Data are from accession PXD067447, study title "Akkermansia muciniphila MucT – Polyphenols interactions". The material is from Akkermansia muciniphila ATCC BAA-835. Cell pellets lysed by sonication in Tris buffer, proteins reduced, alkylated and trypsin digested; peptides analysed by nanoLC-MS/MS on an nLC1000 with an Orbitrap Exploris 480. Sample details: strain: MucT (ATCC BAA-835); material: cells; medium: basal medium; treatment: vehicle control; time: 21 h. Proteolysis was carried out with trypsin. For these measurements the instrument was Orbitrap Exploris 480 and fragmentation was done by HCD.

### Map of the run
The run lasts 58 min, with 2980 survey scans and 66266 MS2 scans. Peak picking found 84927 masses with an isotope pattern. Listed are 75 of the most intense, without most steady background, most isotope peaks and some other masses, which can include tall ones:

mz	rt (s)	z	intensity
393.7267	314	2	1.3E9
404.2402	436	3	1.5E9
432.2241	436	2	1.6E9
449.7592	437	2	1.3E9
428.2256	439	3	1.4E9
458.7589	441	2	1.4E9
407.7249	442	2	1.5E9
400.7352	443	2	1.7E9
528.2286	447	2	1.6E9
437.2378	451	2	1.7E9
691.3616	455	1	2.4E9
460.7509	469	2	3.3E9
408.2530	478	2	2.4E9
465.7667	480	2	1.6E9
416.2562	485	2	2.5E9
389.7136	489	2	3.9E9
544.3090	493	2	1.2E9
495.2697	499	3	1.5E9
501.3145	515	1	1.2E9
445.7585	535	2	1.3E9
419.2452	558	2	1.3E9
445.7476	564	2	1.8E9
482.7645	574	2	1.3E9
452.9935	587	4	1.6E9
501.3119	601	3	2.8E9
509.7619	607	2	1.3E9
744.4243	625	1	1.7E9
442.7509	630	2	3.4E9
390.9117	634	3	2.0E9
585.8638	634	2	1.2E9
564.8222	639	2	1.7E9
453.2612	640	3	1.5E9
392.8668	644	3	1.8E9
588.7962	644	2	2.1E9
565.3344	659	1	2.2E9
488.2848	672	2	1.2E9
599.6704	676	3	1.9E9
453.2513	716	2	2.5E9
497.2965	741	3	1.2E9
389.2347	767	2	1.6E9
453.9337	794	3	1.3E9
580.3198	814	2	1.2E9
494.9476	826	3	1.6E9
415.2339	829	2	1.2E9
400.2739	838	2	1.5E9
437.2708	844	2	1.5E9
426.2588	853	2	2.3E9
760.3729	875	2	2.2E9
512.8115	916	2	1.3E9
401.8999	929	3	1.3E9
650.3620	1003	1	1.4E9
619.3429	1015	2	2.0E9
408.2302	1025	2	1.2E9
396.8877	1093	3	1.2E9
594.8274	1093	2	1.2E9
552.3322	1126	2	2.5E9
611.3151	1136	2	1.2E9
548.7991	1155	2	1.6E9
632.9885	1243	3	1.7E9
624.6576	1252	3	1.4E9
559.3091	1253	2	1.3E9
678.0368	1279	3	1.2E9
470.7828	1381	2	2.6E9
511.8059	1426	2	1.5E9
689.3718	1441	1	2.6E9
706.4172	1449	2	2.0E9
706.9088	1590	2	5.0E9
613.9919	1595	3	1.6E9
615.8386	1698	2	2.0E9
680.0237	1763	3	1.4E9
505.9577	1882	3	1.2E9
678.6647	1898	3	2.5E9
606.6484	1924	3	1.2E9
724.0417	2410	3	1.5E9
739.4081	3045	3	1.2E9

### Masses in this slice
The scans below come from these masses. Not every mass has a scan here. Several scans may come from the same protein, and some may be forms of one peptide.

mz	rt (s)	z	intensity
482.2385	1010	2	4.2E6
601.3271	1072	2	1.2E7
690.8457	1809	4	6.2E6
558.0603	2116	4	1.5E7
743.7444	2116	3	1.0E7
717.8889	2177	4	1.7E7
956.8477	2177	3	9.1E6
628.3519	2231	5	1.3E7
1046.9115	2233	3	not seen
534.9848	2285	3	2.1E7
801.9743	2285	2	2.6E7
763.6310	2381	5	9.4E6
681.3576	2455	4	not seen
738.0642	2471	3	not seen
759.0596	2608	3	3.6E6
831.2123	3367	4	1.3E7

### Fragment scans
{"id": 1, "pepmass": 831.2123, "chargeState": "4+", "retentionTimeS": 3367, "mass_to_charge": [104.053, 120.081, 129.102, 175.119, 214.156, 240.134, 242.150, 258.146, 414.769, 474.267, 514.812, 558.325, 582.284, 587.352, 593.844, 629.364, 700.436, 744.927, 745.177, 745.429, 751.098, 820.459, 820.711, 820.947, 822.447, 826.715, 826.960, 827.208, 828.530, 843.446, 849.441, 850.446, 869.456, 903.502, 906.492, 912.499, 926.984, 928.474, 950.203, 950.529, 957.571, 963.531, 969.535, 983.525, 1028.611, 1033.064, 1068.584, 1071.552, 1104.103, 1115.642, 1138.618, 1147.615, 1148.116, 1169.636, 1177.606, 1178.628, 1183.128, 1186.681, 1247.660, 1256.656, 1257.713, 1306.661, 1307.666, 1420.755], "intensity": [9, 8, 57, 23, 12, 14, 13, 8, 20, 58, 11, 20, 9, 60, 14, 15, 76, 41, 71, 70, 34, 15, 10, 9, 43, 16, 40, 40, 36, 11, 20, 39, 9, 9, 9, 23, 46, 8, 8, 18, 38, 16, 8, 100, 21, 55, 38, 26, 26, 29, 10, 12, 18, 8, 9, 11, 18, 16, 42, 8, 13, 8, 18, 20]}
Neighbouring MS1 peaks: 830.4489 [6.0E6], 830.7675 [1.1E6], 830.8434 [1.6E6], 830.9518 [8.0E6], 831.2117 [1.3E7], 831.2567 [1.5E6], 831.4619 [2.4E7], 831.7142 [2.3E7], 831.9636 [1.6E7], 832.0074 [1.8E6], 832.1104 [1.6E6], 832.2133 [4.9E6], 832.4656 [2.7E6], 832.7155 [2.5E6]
Proposed peptide: MVDIRDILDENTRLPALVAASAEKLLGLER
Posterior probability: 90%
From: Phospholipid/glycerol acyltransferase (Amuc_0593, B2UPF3)
Peak identities: 983.525 (b17 2+), 700.436 (y6), 745.177 (y27 4+ isotope), 745.429 (y27 4+ 2nd isotope), 587.352 (y5), 474.267 (y4), 1033.064 (b18 2+), 926.984 (b16 2+), 1247.660 (b23 2+), 744.927 (y27 4+), 826.960 (precursor-NH3 4+), 827.208 (precursor-NH3 4+ isotope), 957.571 (y8), 1068.584 (b19 2+), 828.530 (y7), 751.098 (y21 3+), 1115.642 (y10), 1104.103 (b20 2+), 1071.552 (b9), 912.499 (b25 3+), 175.119 (y1), 1028.611 (y9), 414.769 (y7 2+), 558.325 (y10 2+), 1148.116 (b21 2+ isotope), 1183.128 (b22 2+), 1186.681 (y11), 826.715 (precursor-H2O 4+), 629.364 (y12 2+), 240.134 (int(EK-H2O)), 593.844 (y11 2+), 242.150 (int(VAA)), 1257.713 (y12), 1147.615 (b21 2+), 514.812 (y9 2+), 843.446 (b7), 1138.618 (b21-H2O 2+), 104.053 (imm. M), 258.146 (int(EK))

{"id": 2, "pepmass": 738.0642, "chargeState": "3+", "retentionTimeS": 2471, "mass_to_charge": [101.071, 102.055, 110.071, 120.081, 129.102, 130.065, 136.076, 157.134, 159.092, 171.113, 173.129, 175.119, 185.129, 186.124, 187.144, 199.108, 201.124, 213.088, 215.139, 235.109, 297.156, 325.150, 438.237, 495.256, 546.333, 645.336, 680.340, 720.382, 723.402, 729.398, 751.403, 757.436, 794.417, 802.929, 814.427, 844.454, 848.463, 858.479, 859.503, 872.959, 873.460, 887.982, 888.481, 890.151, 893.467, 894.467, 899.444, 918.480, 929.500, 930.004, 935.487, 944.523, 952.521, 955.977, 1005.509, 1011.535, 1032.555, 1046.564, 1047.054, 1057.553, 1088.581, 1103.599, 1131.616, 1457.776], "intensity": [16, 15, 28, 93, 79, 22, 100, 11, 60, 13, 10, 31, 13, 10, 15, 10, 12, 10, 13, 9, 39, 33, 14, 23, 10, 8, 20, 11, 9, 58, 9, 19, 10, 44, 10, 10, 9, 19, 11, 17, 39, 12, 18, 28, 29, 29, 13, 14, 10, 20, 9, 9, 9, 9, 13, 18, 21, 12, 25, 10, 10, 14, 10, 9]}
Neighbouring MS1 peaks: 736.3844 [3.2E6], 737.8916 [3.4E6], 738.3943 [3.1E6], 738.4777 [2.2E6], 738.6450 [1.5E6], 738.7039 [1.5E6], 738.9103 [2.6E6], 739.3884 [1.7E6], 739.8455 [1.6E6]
Proposed peptide: (-17.03)-QGGVLGIFPAGTVSSFSLAHKR
Posterior probability: 90%
From: Phospholipid/glycerol acyltransferase (Amuc_0593, B2UPF3)
Peak identities: 120.081 (imm. F), 729.398 (y14 2+), 802.929 (y15 2+), 297.156 (a4), 325.150 (b4), 175.119 (y1), 110.071 (imm. H), 495.256 (b6), 1032.555 (y9), 858.479 (y7), 888.481 (y17 2+ isotope), 101.071 (imm. Q), 438.237 (b5), 887.982 (y17 2+), 720.382 (y14-H2O 2+), 1131.616 (y10), 794.417 (y15-NH3 2+), 1457.776 (y14), 944.523 (y18 2+)

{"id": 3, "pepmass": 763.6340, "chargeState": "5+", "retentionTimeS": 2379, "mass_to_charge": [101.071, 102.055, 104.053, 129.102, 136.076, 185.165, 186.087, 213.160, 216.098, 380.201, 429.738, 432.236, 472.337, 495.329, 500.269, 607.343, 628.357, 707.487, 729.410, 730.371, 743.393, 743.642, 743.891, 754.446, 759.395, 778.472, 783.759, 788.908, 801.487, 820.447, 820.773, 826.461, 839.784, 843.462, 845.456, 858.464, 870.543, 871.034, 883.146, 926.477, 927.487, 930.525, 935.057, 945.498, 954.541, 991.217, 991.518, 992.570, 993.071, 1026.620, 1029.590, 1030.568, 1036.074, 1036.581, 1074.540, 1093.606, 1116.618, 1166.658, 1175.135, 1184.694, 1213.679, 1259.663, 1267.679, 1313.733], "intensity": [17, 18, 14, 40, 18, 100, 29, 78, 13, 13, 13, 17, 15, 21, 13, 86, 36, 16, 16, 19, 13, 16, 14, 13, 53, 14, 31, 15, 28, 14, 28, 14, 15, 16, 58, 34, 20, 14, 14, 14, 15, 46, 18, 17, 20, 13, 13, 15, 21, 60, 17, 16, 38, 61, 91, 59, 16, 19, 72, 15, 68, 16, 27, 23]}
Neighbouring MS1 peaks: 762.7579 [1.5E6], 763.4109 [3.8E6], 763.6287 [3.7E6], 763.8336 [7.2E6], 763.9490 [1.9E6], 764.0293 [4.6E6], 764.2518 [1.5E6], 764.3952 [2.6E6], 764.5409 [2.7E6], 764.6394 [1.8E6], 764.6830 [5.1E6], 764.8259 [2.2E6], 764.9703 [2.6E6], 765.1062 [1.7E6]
Proposed peptide: IVVGKPIPFSQLGQYDSDEAIVSHLRLRTYLLGK selected as M+1
Posterior probability: 90%
From: Phospholipid/glycerol acyltransferase (Amuc_0593, B2UPF3)
Peak identities: 185.165 (a2), 213.160 (b2), 1175.135 (y20 2+), 1036.581 (y18 2+ isotope), 1093.606 (y19 2+), 845.456 (y22 3+), 129.102 (y1-H2O), 1036.074 (y18 2+), 783.759 (y20 3+), 1267.679 (y22 2+), 993.071 (y17 2+ isotope), 870.543 (y15 2+), 136.076 (imm. Y), 102.055 (imm. E), 935.057 (y16 2+), 101.071 (imm. Q), 729.410 (y19 3+), 707.487 (b7), 992.570 (y17 2+), 883.146 (y23 3+), 778.472 (y13 2+)

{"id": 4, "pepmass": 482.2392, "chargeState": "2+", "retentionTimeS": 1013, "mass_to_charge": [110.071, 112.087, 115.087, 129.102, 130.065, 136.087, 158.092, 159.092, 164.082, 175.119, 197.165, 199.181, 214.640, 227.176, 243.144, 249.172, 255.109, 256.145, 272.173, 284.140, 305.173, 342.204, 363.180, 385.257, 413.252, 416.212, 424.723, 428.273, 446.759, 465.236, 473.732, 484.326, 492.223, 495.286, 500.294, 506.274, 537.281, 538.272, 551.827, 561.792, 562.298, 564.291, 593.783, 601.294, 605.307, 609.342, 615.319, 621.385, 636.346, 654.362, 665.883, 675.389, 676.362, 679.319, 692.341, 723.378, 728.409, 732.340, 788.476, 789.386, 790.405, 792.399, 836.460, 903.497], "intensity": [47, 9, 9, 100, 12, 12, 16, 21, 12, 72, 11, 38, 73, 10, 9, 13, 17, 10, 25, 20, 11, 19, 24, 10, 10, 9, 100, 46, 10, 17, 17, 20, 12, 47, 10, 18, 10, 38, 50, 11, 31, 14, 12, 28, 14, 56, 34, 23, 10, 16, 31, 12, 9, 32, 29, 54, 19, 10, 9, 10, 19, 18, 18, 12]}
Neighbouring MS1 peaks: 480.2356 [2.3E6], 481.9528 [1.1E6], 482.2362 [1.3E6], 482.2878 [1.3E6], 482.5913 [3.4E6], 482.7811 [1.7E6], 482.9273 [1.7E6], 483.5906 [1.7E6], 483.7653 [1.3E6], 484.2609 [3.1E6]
Proposed peptide: DRSLEMGR
Posterior probability: 99%
From: Phospholipid/glycerol acyltransferase (Amuc_0593, B2UPF3)
Peak identities: 424.723 (y7 2+), 175.119 (y1), 692.341 (y6), 601.294 (b5), 363.180 (y3), 255.109 (b2-NH3), 158.092 (y1-NH3), 605.307 (y5), 492.223 (y4), 732.340 (b6), 112.087 (imm. R-NH3), 416.212 (y7-NH3 2+)

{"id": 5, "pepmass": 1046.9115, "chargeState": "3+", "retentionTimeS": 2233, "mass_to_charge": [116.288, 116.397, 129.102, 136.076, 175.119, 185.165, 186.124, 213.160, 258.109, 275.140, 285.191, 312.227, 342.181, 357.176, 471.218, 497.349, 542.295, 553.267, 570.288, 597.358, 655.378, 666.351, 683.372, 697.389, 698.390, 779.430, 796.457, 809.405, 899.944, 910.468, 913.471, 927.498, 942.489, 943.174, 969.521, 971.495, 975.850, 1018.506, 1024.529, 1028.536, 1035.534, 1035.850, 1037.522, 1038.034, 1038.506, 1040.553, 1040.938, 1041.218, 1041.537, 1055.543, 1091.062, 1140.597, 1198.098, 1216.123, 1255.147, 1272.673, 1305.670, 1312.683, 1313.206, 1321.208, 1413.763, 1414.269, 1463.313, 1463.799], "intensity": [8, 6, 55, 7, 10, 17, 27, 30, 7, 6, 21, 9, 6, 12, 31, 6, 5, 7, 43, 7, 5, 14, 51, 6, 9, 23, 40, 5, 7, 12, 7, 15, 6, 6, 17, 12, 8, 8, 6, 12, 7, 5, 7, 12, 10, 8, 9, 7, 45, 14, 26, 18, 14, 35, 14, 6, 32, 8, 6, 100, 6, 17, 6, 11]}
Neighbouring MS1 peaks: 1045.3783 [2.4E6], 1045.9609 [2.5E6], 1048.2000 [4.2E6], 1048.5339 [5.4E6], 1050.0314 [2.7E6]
Proposed peptide: IVVGKPIPFSQLGQYDSDEAIVSHLRLR selected as M+1
Posterior probability: 90%
From: Phospholipid/glycerol acyltransferase (Amuc_0593, B2UPF3)
Peak identities: 1321.208 (y23 2+), 1041.537 (y18-H2O 2+), 1216.123 (y21 2+), 213.160 (b2), 285.191 (int(VGK)), 1414.269 (y25 2+ isotope), 185.165 (a2), 1028.536 (b19-H2O 2+), 175.119 (y1), 312.227 (b3), 698.390 (y12 2+), 1312.683 (y23-NH3 2+), 1040.553 (precursor-H2O 3+), 1037.522 (b19 2+), 136.076 (imm. Y), 597.358 (y10 2+), 497.349 (b5), 1413.763 (y25 2+), 1272.673 (y22 2+), 542.295 (int(PIPFS))

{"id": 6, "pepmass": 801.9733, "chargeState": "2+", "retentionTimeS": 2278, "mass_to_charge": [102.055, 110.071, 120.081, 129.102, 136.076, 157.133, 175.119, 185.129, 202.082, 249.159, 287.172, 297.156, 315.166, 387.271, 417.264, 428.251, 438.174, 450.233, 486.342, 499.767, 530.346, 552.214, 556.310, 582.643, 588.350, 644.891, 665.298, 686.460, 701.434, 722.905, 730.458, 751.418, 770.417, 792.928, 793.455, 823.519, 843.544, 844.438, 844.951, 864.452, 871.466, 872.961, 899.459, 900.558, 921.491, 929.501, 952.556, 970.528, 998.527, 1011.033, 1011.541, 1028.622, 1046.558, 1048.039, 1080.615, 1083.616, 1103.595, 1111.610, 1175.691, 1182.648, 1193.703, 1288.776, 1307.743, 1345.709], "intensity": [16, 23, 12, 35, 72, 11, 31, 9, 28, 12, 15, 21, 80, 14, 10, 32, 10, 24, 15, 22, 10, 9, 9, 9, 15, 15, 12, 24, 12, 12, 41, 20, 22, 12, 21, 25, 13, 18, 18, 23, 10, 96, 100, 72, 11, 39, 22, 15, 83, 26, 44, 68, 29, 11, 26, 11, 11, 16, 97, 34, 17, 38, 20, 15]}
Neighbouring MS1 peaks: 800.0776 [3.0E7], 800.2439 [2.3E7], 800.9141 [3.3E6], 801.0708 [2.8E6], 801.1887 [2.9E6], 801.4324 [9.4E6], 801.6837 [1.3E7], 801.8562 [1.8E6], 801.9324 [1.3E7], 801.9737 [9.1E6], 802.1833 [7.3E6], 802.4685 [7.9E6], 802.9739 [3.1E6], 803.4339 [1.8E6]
Proposed peptide: NSLLFQGISLINRK
Posterior probability: 99%
From: Phospholipid/glycerol acyltransferase (Amuc_0593, B2UPF3)
Peak identities: 1175.691 (y10), 315.166 (b3), 900.558 (y8), 1028.622 (y9), 730.458 (y6), 1288.776 (y11), 129.102 (y1-H2O), 428.251 (b4), 202.082 (b2), 793.455 (precursor-NH3 2+), 297.156 (b3-H2O), 588.350 (y10 2+), 287.172 (a3), 644.891 (y11 2+), 843.544 (y7), 701.434 (y12 2+), 120.081 (imm. F), 530.346 (y4)
Looks chimeric with: VRLTNGEEVIAYIGGEGHNLQEHSIVLVR (4+, m/z 801.43): 175.119 (y1), 387.271 (y3), 486.342 (y4), 686.460 (y6), 770.417 (b7), 823.519 (y7), 899.459 (b8), 952.556 (y8), 998.527 (b9), 1080.615 (y9), 1111.610 (b10), 1182.648 (b11), 1193.703 (y10), 1307.743 (y11), 1345.709 (b12)

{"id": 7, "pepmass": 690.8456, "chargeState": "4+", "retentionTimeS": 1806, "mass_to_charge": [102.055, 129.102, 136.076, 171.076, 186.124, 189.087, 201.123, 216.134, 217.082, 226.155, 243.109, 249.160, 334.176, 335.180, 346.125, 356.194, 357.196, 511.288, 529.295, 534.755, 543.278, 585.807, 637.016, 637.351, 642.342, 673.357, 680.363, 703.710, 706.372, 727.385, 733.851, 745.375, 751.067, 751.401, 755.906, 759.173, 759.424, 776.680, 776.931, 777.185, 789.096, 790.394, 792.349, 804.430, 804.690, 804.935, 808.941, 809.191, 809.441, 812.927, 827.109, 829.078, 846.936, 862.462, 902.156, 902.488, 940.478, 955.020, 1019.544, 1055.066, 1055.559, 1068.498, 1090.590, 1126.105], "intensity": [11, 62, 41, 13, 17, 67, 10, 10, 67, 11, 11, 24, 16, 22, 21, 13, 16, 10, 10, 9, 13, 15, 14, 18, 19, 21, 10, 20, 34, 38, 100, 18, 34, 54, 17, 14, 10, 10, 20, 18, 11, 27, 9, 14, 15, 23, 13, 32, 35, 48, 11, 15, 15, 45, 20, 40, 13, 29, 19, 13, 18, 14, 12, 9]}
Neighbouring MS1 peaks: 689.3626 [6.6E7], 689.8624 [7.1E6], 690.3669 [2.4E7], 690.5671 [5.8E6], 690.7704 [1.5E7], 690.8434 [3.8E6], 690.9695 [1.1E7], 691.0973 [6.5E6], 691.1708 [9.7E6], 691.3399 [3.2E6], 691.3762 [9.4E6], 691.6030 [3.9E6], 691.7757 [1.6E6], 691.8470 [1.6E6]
Proposed peptide: YLGKDAYEQLLPYMQREKEEEK
Posterior probability: 60%
From: Phospholipid/glycerol acyltransferase (Amuc_0593, B2UPF3), if the peptide is right
Peak identities: 733.851 (y11 2+), 129.102 (y1-H2O), 136.076 (imm. Y), 790.394 (y12 2+), 249.160 (a2), 334.176 (b3), 829.078 (b20 3+), 846.936 (y13 2+), 1068.498 (b9), 102.055 (imm. E), 534.755 (b9 2+)

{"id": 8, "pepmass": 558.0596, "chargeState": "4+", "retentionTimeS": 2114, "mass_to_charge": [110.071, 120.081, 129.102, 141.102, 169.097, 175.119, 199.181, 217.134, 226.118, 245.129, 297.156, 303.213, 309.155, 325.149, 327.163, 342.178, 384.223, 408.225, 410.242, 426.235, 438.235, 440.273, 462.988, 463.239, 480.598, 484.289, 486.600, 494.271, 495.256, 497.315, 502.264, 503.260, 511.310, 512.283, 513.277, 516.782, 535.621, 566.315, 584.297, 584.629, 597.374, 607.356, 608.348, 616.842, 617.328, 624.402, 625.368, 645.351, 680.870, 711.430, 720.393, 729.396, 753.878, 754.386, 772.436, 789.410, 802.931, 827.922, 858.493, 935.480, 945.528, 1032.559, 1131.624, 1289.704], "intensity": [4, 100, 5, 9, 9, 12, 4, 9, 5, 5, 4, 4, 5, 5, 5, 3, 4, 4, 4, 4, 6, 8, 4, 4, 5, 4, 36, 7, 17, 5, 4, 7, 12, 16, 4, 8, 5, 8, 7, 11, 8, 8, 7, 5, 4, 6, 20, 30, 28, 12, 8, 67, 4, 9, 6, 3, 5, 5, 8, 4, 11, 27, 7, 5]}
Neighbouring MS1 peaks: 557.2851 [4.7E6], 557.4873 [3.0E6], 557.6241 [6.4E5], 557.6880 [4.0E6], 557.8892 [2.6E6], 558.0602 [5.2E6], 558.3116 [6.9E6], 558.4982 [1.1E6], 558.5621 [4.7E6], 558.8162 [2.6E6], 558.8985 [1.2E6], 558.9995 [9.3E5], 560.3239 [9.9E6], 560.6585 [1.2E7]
Against scan 2, the neutral mass is about 17.04 Da heavier. The peaks in common include scan 2's y1, y7, y9, y10, y14 2+ and y15 2+. Shifted by that mass: scan 2's b6 to 512.283.
Proposed peptide: QGGVLGIFPAGTVSSFSLAHKR
Posterior probability: 99%
From: Phospholipid/glycerol acyltransferase (Amuc_0593, B2UPF3)
Peak identities: 120.081 (imm. F), 729.396 (y14 2+), 486.600 (y14 3+), 645.351 (y12 2+), 680.870 (y13 2+), 1032.559 (y9), 625.368 (b7), 495.256 (b6-NH3), 512.283 (b6), 175.119 (y1), 511.310 (y4), 711.430 (y6), 945.528 (y8), 141.102 (int(PA-CO)), 217.134 (int(FP-CO)), 169.097 (int(PA)), 720.393 (y14-H2O 2+), 858.493 (y7), 566.315 (y10 2+), 597.374 (a7), 516.782 (y9 2+), 607.356 (b7-H2O), 440.273 (y3), 1131.624 (y10), 494.271 (b6-H2O), 438.235 (b5-NH3), 772.436 (b8), 802.931 (y15 2+), 535.621 (y15 3+), 325.149 (b4-NH3), 226.118 (int(PAG)), 616.842 (y11 2+), 245.129 (int(FP)), 1289.704 (y12), 110.071 (imm. H), 484.289 (a6), 426.235 (int(PAGTV)), 303.213 (y2), 342.178 (b4)

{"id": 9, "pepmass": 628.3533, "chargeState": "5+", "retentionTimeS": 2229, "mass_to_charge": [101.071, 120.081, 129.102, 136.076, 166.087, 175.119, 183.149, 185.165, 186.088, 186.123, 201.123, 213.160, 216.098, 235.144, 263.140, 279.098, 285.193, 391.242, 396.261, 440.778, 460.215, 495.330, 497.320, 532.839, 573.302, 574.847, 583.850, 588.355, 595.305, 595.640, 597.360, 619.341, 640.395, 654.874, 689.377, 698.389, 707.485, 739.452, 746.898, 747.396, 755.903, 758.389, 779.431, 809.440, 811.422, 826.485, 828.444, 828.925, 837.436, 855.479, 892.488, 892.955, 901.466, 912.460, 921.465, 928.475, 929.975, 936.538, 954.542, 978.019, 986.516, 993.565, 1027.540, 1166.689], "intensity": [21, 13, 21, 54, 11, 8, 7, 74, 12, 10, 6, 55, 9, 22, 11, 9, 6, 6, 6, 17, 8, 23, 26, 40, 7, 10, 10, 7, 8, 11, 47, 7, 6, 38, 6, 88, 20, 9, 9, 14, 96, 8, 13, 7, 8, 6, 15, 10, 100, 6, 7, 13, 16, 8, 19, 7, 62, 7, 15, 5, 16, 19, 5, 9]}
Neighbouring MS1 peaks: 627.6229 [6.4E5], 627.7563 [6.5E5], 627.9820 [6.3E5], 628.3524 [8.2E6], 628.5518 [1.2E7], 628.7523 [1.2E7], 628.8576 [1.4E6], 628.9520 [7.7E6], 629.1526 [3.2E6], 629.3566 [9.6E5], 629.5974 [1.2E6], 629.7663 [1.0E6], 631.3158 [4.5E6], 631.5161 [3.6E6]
Proposed peptide: IVVGKPIPFSQLGQYDSDEAIVSHLRLR
Posterior probability: 90%
From: Phospholipid/glycerol acyltransferase (Amuc_0593, B2UPF3)
Peak identities: 837.436 (y14 2+), 755.903 (y13 2+), 698.389 (y12 2+), 185.165 (a2), 929.975 (y16 2+), 213.160 (b2), 136.076 (imm. Y), 597.360 (y10 2+), 532.839 (y9 2+), 654.874 (y11 2+), 497.320 (y8 2+), 101.071 (imm. Q), 707.485 (b7), 921.465 (y16-NH3 2+), 440.778 (y7 2+), 901.466 (y15 2+), 986.516 (y17 2+), 747.396 (y13-NH3 2+), 892.955 (y15-NH3 2+), 120.081 (imm. F), 186.088 (int(GQ)), 574.847 (b11-H2O 2+), 583.850 (b11 2+), 828.925 (y14-NH3 2+), 186.123 (int(GK)), 279.098 (int(YD)), 746.898 (y13-H2O 2+), 1166.689 (b11), 216.098 (int(SQ)), 175.119 (y1), 588.355 (y10-H2O 2+), 573.302 (int(PFSQL)), 391.242 (y6 2+), 396.261 (int(GKPI)), 640.395 (b12 2+), 689.377 (y12-H2O 2+), 285.193 (int(VGK))

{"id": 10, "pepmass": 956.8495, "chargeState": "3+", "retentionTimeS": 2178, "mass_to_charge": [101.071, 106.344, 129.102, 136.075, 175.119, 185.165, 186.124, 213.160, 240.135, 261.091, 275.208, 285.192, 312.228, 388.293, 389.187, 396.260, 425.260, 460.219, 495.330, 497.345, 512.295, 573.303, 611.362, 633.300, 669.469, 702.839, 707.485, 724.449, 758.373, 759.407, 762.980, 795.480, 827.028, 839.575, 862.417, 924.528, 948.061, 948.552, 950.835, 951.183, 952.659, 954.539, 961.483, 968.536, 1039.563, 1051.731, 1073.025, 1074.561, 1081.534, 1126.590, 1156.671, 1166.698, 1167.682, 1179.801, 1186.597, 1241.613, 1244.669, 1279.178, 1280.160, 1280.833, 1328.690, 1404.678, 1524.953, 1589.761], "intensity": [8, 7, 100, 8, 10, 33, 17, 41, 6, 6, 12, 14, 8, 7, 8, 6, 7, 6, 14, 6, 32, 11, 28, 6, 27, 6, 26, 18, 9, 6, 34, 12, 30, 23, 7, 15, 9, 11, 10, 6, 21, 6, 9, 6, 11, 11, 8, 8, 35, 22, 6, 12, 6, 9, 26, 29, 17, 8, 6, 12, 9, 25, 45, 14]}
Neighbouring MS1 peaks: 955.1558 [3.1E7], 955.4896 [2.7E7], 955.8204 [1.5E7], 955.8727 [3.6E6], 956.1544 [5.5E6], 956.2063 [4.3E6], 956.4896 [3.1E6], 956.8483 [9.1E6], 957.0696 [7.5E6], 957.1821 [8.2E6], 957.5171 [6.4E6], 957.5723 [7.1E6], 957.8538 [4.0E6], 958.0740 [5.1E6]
Relative to scan 9, the neutral mass is about 269.20 Da lighter. Recurring here: that scan's b2, b7, b11 and y1. Shifted by that mass, divided by the ion's charge: scan 9's y14 2+ to 702.839 (y12 2+ here).
Proposed peptide: IVVGKPIPFSQLGQYDSDEAIVSHLR
Posterior probability: 99%
From: Phospholipid/glycerol acyltransferase (Amuc_0593, B2UPF3)
Peak identities: 213.160 (b2), 1081.534 (y19 2+), 185.165 (a2), 512.295 (y4), 1241.613 (y11), 611.362 (y5), 1186.597 (y21 2+), 707.485 (b7), 1404.678 (y12), 1126.590 (y10), 724.449 (y6), 186.124 (int(GK)), 924.528 (y8), 285.192 (int(VGK)), 1589.761 (y14), 795.480 (y7), 1166.698 (b11), 573.303 (int(PFSQL)), 1039.563 (y9), 175.119 (y1), 950.835 (precursor-H2O 3+), 1328.690 (y24 2+), 136.075 (imm. Y), 1073.025 (y19-NH3 2+), 312.228 (b3), 101.071 (imm. Q), 425.260 (y3), 951.183 (precursor-NH3 3+), 702.839 (y12 2+), 460.219 (int(PFSQ)), 396.260 (int(GKPI)), 497.345 (b5)
Looks chimeric with: MEKPFTQVLGLPALLKK (2+, m/z 957.07): 261.091 (b2), 275.208 (y2), 388.293 (y3), 389.187 (b3), 669.469 (y6), 839.575 (y8), 862.417 (b7), 952.659 (y9), 961.483 (b8), 1051.731 (y10), 1074.561 (b9), 1244.669 (b11), 1280.833 (y12), 1524.953 (y14)

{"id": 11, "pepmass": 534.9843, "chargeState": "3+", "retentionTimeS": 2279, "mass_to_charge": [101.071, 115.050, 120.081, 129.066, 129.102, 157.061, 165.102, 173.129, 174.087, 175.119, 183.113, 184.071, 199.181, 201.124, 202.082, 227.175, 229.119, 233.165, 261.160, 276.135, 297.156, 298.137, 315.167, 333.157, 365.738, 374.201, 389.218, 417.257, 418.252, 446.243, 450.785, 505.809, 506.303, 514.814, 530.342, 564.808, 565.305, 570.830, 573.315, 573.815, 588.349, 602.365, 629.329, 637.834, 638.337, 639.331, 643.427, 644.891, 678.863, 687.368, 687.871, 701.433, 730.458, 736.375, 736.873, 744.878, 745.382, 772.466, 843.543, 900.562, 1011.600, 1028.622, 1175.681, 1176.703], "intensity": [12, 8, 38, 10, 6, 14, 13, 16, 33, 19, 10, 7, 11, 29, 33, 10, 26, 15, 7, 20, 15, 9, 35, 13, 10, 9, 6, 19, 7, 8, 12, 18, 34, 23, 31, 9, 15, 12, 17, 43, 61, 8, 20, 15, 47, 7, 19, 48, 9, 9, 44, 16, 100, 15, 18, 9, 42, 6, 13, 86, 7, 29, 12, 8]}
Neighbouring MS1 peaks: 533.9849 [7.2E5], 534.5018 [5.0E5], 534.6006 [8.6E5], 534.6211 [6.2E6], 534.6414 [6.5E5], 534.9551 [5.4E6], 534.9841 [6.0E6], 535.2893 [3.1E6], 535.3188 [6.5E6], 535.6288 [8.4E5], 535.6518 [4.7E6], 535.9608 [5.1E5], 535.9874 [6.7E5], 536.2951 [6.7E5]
The same neutral mass as scan 6, in a different charge state and at about the same time. Recurring here: that scan's y6, y7, y8, y9, y10, y10 2+, y11 2+ and y12 2+.
Proposed peptide: NSLLFQGISLINRK
Posterior probability: 99%
From: Phospholipid/glycerol acyltransferase (Amuc_0593, B2UPF3)
Peak identities: 730.458 (y6), 900.562 (y8), 588.349 (y10 2+), 644.891 (y11 2+), 120.081 (imm. F), 315.167 (b3), 506.303 (y9-NH3 2+), 174.087 (a2), 202.082 (b2), 530.342 (y4), 201.124 (int(SL)), 1028.622 (y9), 514.814 (y9 2+), 276.135 (int(FQ)), 643.427 (y5), 417.257 (y3), 505.809 (y9-H2O 2+), 173.129 (int(SL-CO)), 701.433 (y12 2+), 233.165 (int(LF-CO)), 297.156 (b3-H2O), 333.157 (int(FQG)), 843.543 (y7), 1175.681 (y10), 450.785 (y8 2+), 101.071 (imm. Q), 199.181 (int(LL-CO)), 227.175 (int(LL)), 183.113 (int(SL-H2O)), 298.137 (b3-NH3), 446.243 (int(LFQG)), 1011.600 (y9-NH3), 261.160 (int(LF)), 184.071 (b2-H2O), 129.102 (y1-H2O), 389.218 (int(LFQ))

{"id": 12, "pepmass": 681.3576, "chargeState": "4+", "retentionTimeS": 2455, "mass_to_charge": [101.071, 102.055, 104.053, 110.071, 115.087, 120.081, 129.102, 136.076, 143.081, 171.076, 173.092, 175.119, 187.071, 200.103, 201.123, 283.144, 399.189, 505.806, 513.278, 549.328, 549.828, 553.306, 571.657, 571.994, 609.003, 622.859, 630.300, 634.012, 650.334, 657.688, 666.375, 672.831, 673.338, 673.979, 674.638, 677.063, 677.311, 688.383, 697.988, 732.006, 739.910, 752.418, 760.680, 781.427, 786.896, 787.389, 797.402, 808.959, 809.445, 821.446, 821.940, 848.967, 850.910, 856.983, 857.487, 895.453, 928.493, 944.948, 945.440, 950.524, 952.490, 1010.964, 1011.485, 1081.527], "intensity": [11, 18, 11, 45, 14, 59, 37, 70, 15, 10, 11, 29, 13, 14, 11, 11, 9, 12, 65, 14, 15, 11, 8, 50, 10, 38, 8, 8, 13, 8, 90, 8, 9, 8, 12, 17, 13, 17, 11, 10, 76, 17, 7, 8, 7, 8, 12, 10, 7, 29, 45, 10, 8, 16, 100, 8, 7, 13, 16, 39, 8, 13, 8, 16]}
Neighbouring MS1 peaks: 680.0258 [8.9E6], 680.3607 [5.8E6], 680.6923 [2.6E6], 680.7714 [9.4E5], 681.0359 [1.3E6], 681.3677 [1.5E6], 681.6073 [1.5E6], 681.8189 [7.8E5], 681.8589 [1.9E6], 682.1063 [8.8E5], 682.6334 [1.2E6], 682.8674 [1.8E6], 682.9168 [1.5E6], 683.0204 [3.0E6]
Proposed peptide: YGVKGLYNGEYFSFSPAALRVLDR
Posterior probability: 90%
From: Phospholipid/glycerol acyltransferase (Amuc_0593, B2UPF3)
Peak identities: 666.375 (y12 2+), 739.910 (y13 2+), 136.076 (imm. Y), 120.081 (imm. F), 622.859 (y11 2+), 175.119 (y1), 821.446 (y14 2+), 102.055 (imm. E), 1081.527 (b10), 549.828 (y10 2+ isotope), 549.328 (y10 2+), 505.806 (y9 2+), 952.490 (b9), 781.427 (b7)

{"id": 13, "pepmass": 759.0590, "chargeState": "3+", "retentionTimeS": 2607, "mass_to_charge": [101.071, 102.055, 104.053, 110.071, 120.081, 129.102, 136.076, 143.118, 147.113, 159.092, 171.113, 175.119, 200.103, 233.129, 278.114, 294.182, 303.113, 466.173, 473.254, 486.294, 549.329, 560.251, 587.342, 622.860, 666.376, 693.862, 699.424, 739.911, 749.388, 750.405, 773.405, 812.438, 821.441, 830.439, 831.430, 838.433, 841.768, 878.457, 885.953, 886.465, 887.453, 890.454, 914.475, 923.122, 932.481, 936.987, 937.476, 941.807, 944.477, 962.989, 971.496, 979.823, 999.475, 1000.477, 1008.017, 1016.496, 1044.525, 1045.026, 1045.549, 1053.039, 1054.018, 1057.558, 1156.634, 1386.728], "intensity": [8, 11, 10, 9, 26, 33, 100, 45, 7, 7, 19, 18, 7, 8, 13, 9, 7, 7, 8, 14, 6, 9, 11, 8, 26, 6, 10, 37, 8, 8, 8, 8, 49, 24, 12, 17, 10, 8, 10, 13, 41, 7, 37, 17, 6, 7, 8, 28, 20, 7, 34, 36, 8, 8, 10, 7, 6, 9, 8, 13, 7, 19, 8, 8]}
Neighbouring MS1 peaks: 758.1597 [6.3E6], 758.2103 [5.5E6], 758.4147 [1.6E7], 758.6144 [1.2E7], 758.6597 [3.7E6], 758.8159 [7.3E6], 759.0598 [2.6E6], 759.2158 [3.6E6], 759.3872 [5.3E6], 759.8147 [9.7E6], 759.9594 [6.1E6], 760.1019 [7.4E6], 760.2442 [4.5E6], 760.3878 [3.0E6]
Relative to scan 12, the neutral mass is about 447.25 Da lighter. Shared peaks include that scan's y1, y10 2+, y11 2+, y12 2+, y13 2+ and y14 2+.
Proposed peptide: GLYNGEYFSFSPAALRVLDR
Posterior probability: 99%
From: Phospholipid/glycerol acyltransferase (Amuc_0593, B2UPF3)
Peak identities: 136.076 (imm. Y), 821.441 (y14 2+), 143.118 (a2), 914.475 (y16 2+), 739.911 (y13 2+), 971.496 (y17 2+), 666.376 (y12 2+), 120.081 (imm. F), 171.113 (b2), 175.119 (y1), 278.114 (int(YN)), 102.055 (imm. E), 622.860 (y11 2+), 812.438 (y14-H2O 2+), 962.989 (y17-NH3 2+), 549.329 (y10 2+)
Looks chimeric with: MNKVLIPTKLSDVAANTLKTAGYEVIQDADTPLEK (5+, m/z 758.21): 147.113 (y1), 473.254 (b4), 486.294 (y4), 587.342 (y5), 699.424 (b6), 773.405 (y7), 1016.496 (y9)

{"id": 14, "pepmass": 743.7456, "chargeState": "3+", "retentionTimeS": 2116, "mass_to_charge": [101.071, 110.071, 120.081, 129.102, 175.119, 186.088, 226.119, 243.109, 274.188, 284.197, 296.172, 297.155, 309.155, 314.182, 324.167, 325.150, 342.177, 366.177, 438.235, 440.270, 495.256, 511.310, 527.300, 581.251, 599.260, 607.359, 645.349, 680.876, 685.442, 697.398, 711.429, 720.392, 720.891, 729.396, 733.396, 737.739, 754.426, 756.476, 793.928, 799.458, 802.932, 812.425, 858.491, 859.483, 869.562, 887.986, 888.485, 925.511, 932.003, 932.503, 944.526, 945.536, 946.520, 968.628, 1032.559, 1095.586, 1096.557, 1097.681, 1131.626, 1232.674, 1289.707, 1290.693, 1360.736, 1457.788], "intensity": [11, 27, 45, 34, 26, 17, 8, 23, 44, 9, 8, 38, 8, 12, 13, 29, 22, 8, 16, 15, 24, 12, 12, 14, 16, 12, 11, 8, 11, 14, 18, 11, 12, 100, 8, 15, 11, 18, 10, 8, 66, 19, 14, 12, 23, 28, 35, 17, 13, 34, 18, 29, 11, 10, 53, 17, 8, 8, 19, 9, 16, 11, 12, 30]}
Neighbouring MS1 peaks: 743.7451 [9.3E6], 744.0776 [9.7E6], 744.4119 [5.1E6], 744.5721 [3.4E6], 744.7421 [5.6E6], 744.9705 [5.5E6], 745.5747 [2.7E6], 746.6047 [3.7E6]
The same neutral mass as scan 8, at another charge and at about the same time. Recurring here: scan 8's y8, y9, y10, y12, y12 2+, y13 2+, y14 2+ and y15 2+.
Proposed peptide: QGGVLGIFPAGTVSSFSLAHKR
Posterior probability: 99%
From: Phospholipid/glycerol acyltransferase (Amuc_0593, B2UPF3)
Peak identities: 729.396 (y14 2+), 802.932 (y15 2+), 1032.559 (y9), 120.081 (imm. F), 888.485 (y17 2+ isotope), 1457.788 (y14), 945.536 (y8), 325.150 (b4-NH3), 887.986 (y17 2+), 110.071 (imm. H), 175.119 (y1), 495.256 (b6-NH3), 243.109 (b3), 342.177 (b4), 1131.626 (y10), 944.526 (y18 2+), 711.429 (y6), 186.088 (b2), 1289.707 (y12), 438.235 (b5-NH3), 737.739 (precursor-H2O 3+), 440.270 (y3), 858.491 (y7), 324.167 (b4-H2O), 314.182 (a4), 1360.736 (y13), 607.359 (b7-H2O), 511.310 (y4), 720.891 (y14-NH3 2+), 645.349 (y12 2+), 720.392 (y14-H2O 2+), 754.426 (b8-H2O), 101.071 (a1), 793.928 (y15-H2O 2+), 1232.674 (y11), 284.197 (int(LGI)), 226.119 (int(PAG)), 680.876 (y13 2+)

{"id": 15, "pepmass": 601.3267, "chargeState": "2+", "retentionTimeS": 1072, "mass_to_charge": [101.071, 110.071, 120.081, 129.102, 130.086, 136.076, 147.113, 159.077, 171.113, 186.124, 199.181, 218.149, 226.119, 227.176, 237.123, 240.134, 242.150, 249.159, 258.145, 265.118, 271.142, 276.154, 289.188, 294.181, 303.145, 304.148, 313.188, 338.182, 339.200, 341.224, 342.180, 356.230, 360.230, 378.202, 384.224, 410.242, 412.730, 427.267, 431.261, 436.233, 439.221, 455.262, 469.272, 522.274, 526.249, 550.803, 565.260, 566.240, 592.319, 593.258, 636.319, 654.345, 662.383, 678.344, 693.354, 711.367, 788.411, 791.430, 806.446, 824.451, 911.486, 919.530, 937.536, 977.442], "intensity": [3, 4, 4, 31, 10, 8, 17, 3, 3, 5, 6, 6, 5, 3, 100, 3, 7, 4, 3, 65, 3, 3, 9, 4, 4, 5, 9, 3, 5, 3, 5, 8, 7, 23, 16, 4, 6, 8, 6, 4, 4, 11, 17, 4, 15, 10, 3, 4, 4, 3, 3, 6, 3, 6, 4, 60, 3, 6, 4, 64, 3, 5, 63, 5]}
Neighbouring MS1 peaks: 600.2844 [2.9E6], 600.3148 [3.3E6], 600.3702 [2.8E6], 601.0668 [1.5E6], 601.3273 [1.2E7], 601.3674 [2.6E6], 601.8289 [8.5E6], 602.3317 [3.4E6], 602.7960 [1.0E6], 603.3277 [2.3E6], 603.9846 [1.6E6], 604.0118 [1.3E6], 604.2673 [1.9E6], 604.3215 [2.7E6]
Proposed peptide: TYLLGKSYEK
Posterior probability: 99%
From: Phospholipid/glycerol acyltransferase (Amuc_0593, B2UPF3)
Peak identities: 237.123 (a2), 265.118 (b2), 824.451 (y7), 937.536 (y8), 711.367 (y6), 129.102 (y1-H2O), 378.202 (b3), 469.272 (y8 2+), 147.113 (y1), 526.249 (y4), 130.086 (y1-NH3), 550.803 (y9 2+), 136.076 (imm. Y), 199.181 (int(LL-CO)), 654.345 (y5), 412.730 (y7 2+), 186.124 (int(GK)), 919.530 (y8-H2O), 693.354 (y6-H2O), 439.221 (y3), 592.319 (precursor-H2O 2+), 806.446 (y7-H2O), 171.113 (int(LG)), 258.145 (y2-H2O), 276.154 (y2), 227.176 (int(LL))

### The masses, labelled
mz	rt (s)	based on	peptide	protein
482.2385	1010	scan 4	DRSLEMGR	Phospholipid/glycerol acyltransferase (B2UPF3)
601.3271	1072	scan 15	TYLLGKSYEK	Phospholipid/glycerol acyltransferase (B2UPF3)
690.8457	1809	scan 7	YLGKDAYEQLLPYMQREKEEEK (uncertain)	Phospholipid/glycerol acyltransferase (B2UPF3), if the peptide is right
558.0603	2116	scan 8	QGGVLGIFPAGTVSSFSLAHKR	Phospholipid/glycerol acyltransferase (B2UPF3)
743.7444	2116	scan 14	QGGVLGIFPAGTVSSFSLAHKR	Phospholipid/glycerol acyltransferase (B2UPF3)
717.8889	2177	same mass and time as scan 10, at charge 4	IVVGKPIPFSQLGQYDSDEAIVSHLR	Phospholipid/glycerol acyltransferase (B2UPF3)
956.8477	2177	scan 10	IVVGKPIPFSQLGQYDSDEAIVSHLR	Phospholipid/glycerol acyltransferase (B2UPF3)
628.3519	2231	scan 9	IVVGKPIPFSQLGQYDSDEAIVSHLRLR	Phospholipid/glycerol acyltransferase (B2UPF3)
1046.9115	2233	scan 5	IVVGKPIPFSQLGQYDSDEAIVSHLRLR selected as M+1	Phospholipid/glycerol acyltransferase (B2UPF3)
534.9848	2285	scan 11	NSLLFQGISLINRK	Phospholipid/glycerol acyltransferase (B2UPF3)
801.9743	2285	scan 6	NSLLFQGISLINRK	Phospholipid/glycerol acyltransferase (B2UPF3)
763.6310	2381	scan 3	IVVGKPIPFSQLGQYDSDEAIVSHLRLRTYLLGK selected as M+1	Phospholipid/glycerol acyltransferase (B2UPF3)
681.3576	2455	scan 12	YGVKGLYNGEYFSFSPAALRVLDR	Phospholipid/glycerol acyltransferase (B2UPF3)
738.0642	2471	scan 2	(-17.03)-QGGVLGIFPAGTVSSFSLAHKR	Phospholipid/glycerol acyltransferase (B2UPF3)
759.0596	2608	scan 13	GLYNGEYFSFSPAALRVLDR	Phospholipid/glycerol acyltransferase (B2UPF3)
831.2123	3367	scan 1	MVDIRDILDENTRLPALVAASAEKLLGLER	Phospholipid/glycerol acyltransferase (B2UPF3)

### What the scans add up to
- Scans 1, 2, 3, 4, 5, 6, 8, 9, 10, 11, 12, 13, 14 and 15: 10 peptides of Phospholipid/glycerol acyltransferase (Amuc_0593, B2UPF3). These scans cover residues 9-38, 159-180, 210-223, 243-280 and 402-431 of its 613 residues. Scan 7 may belong here too.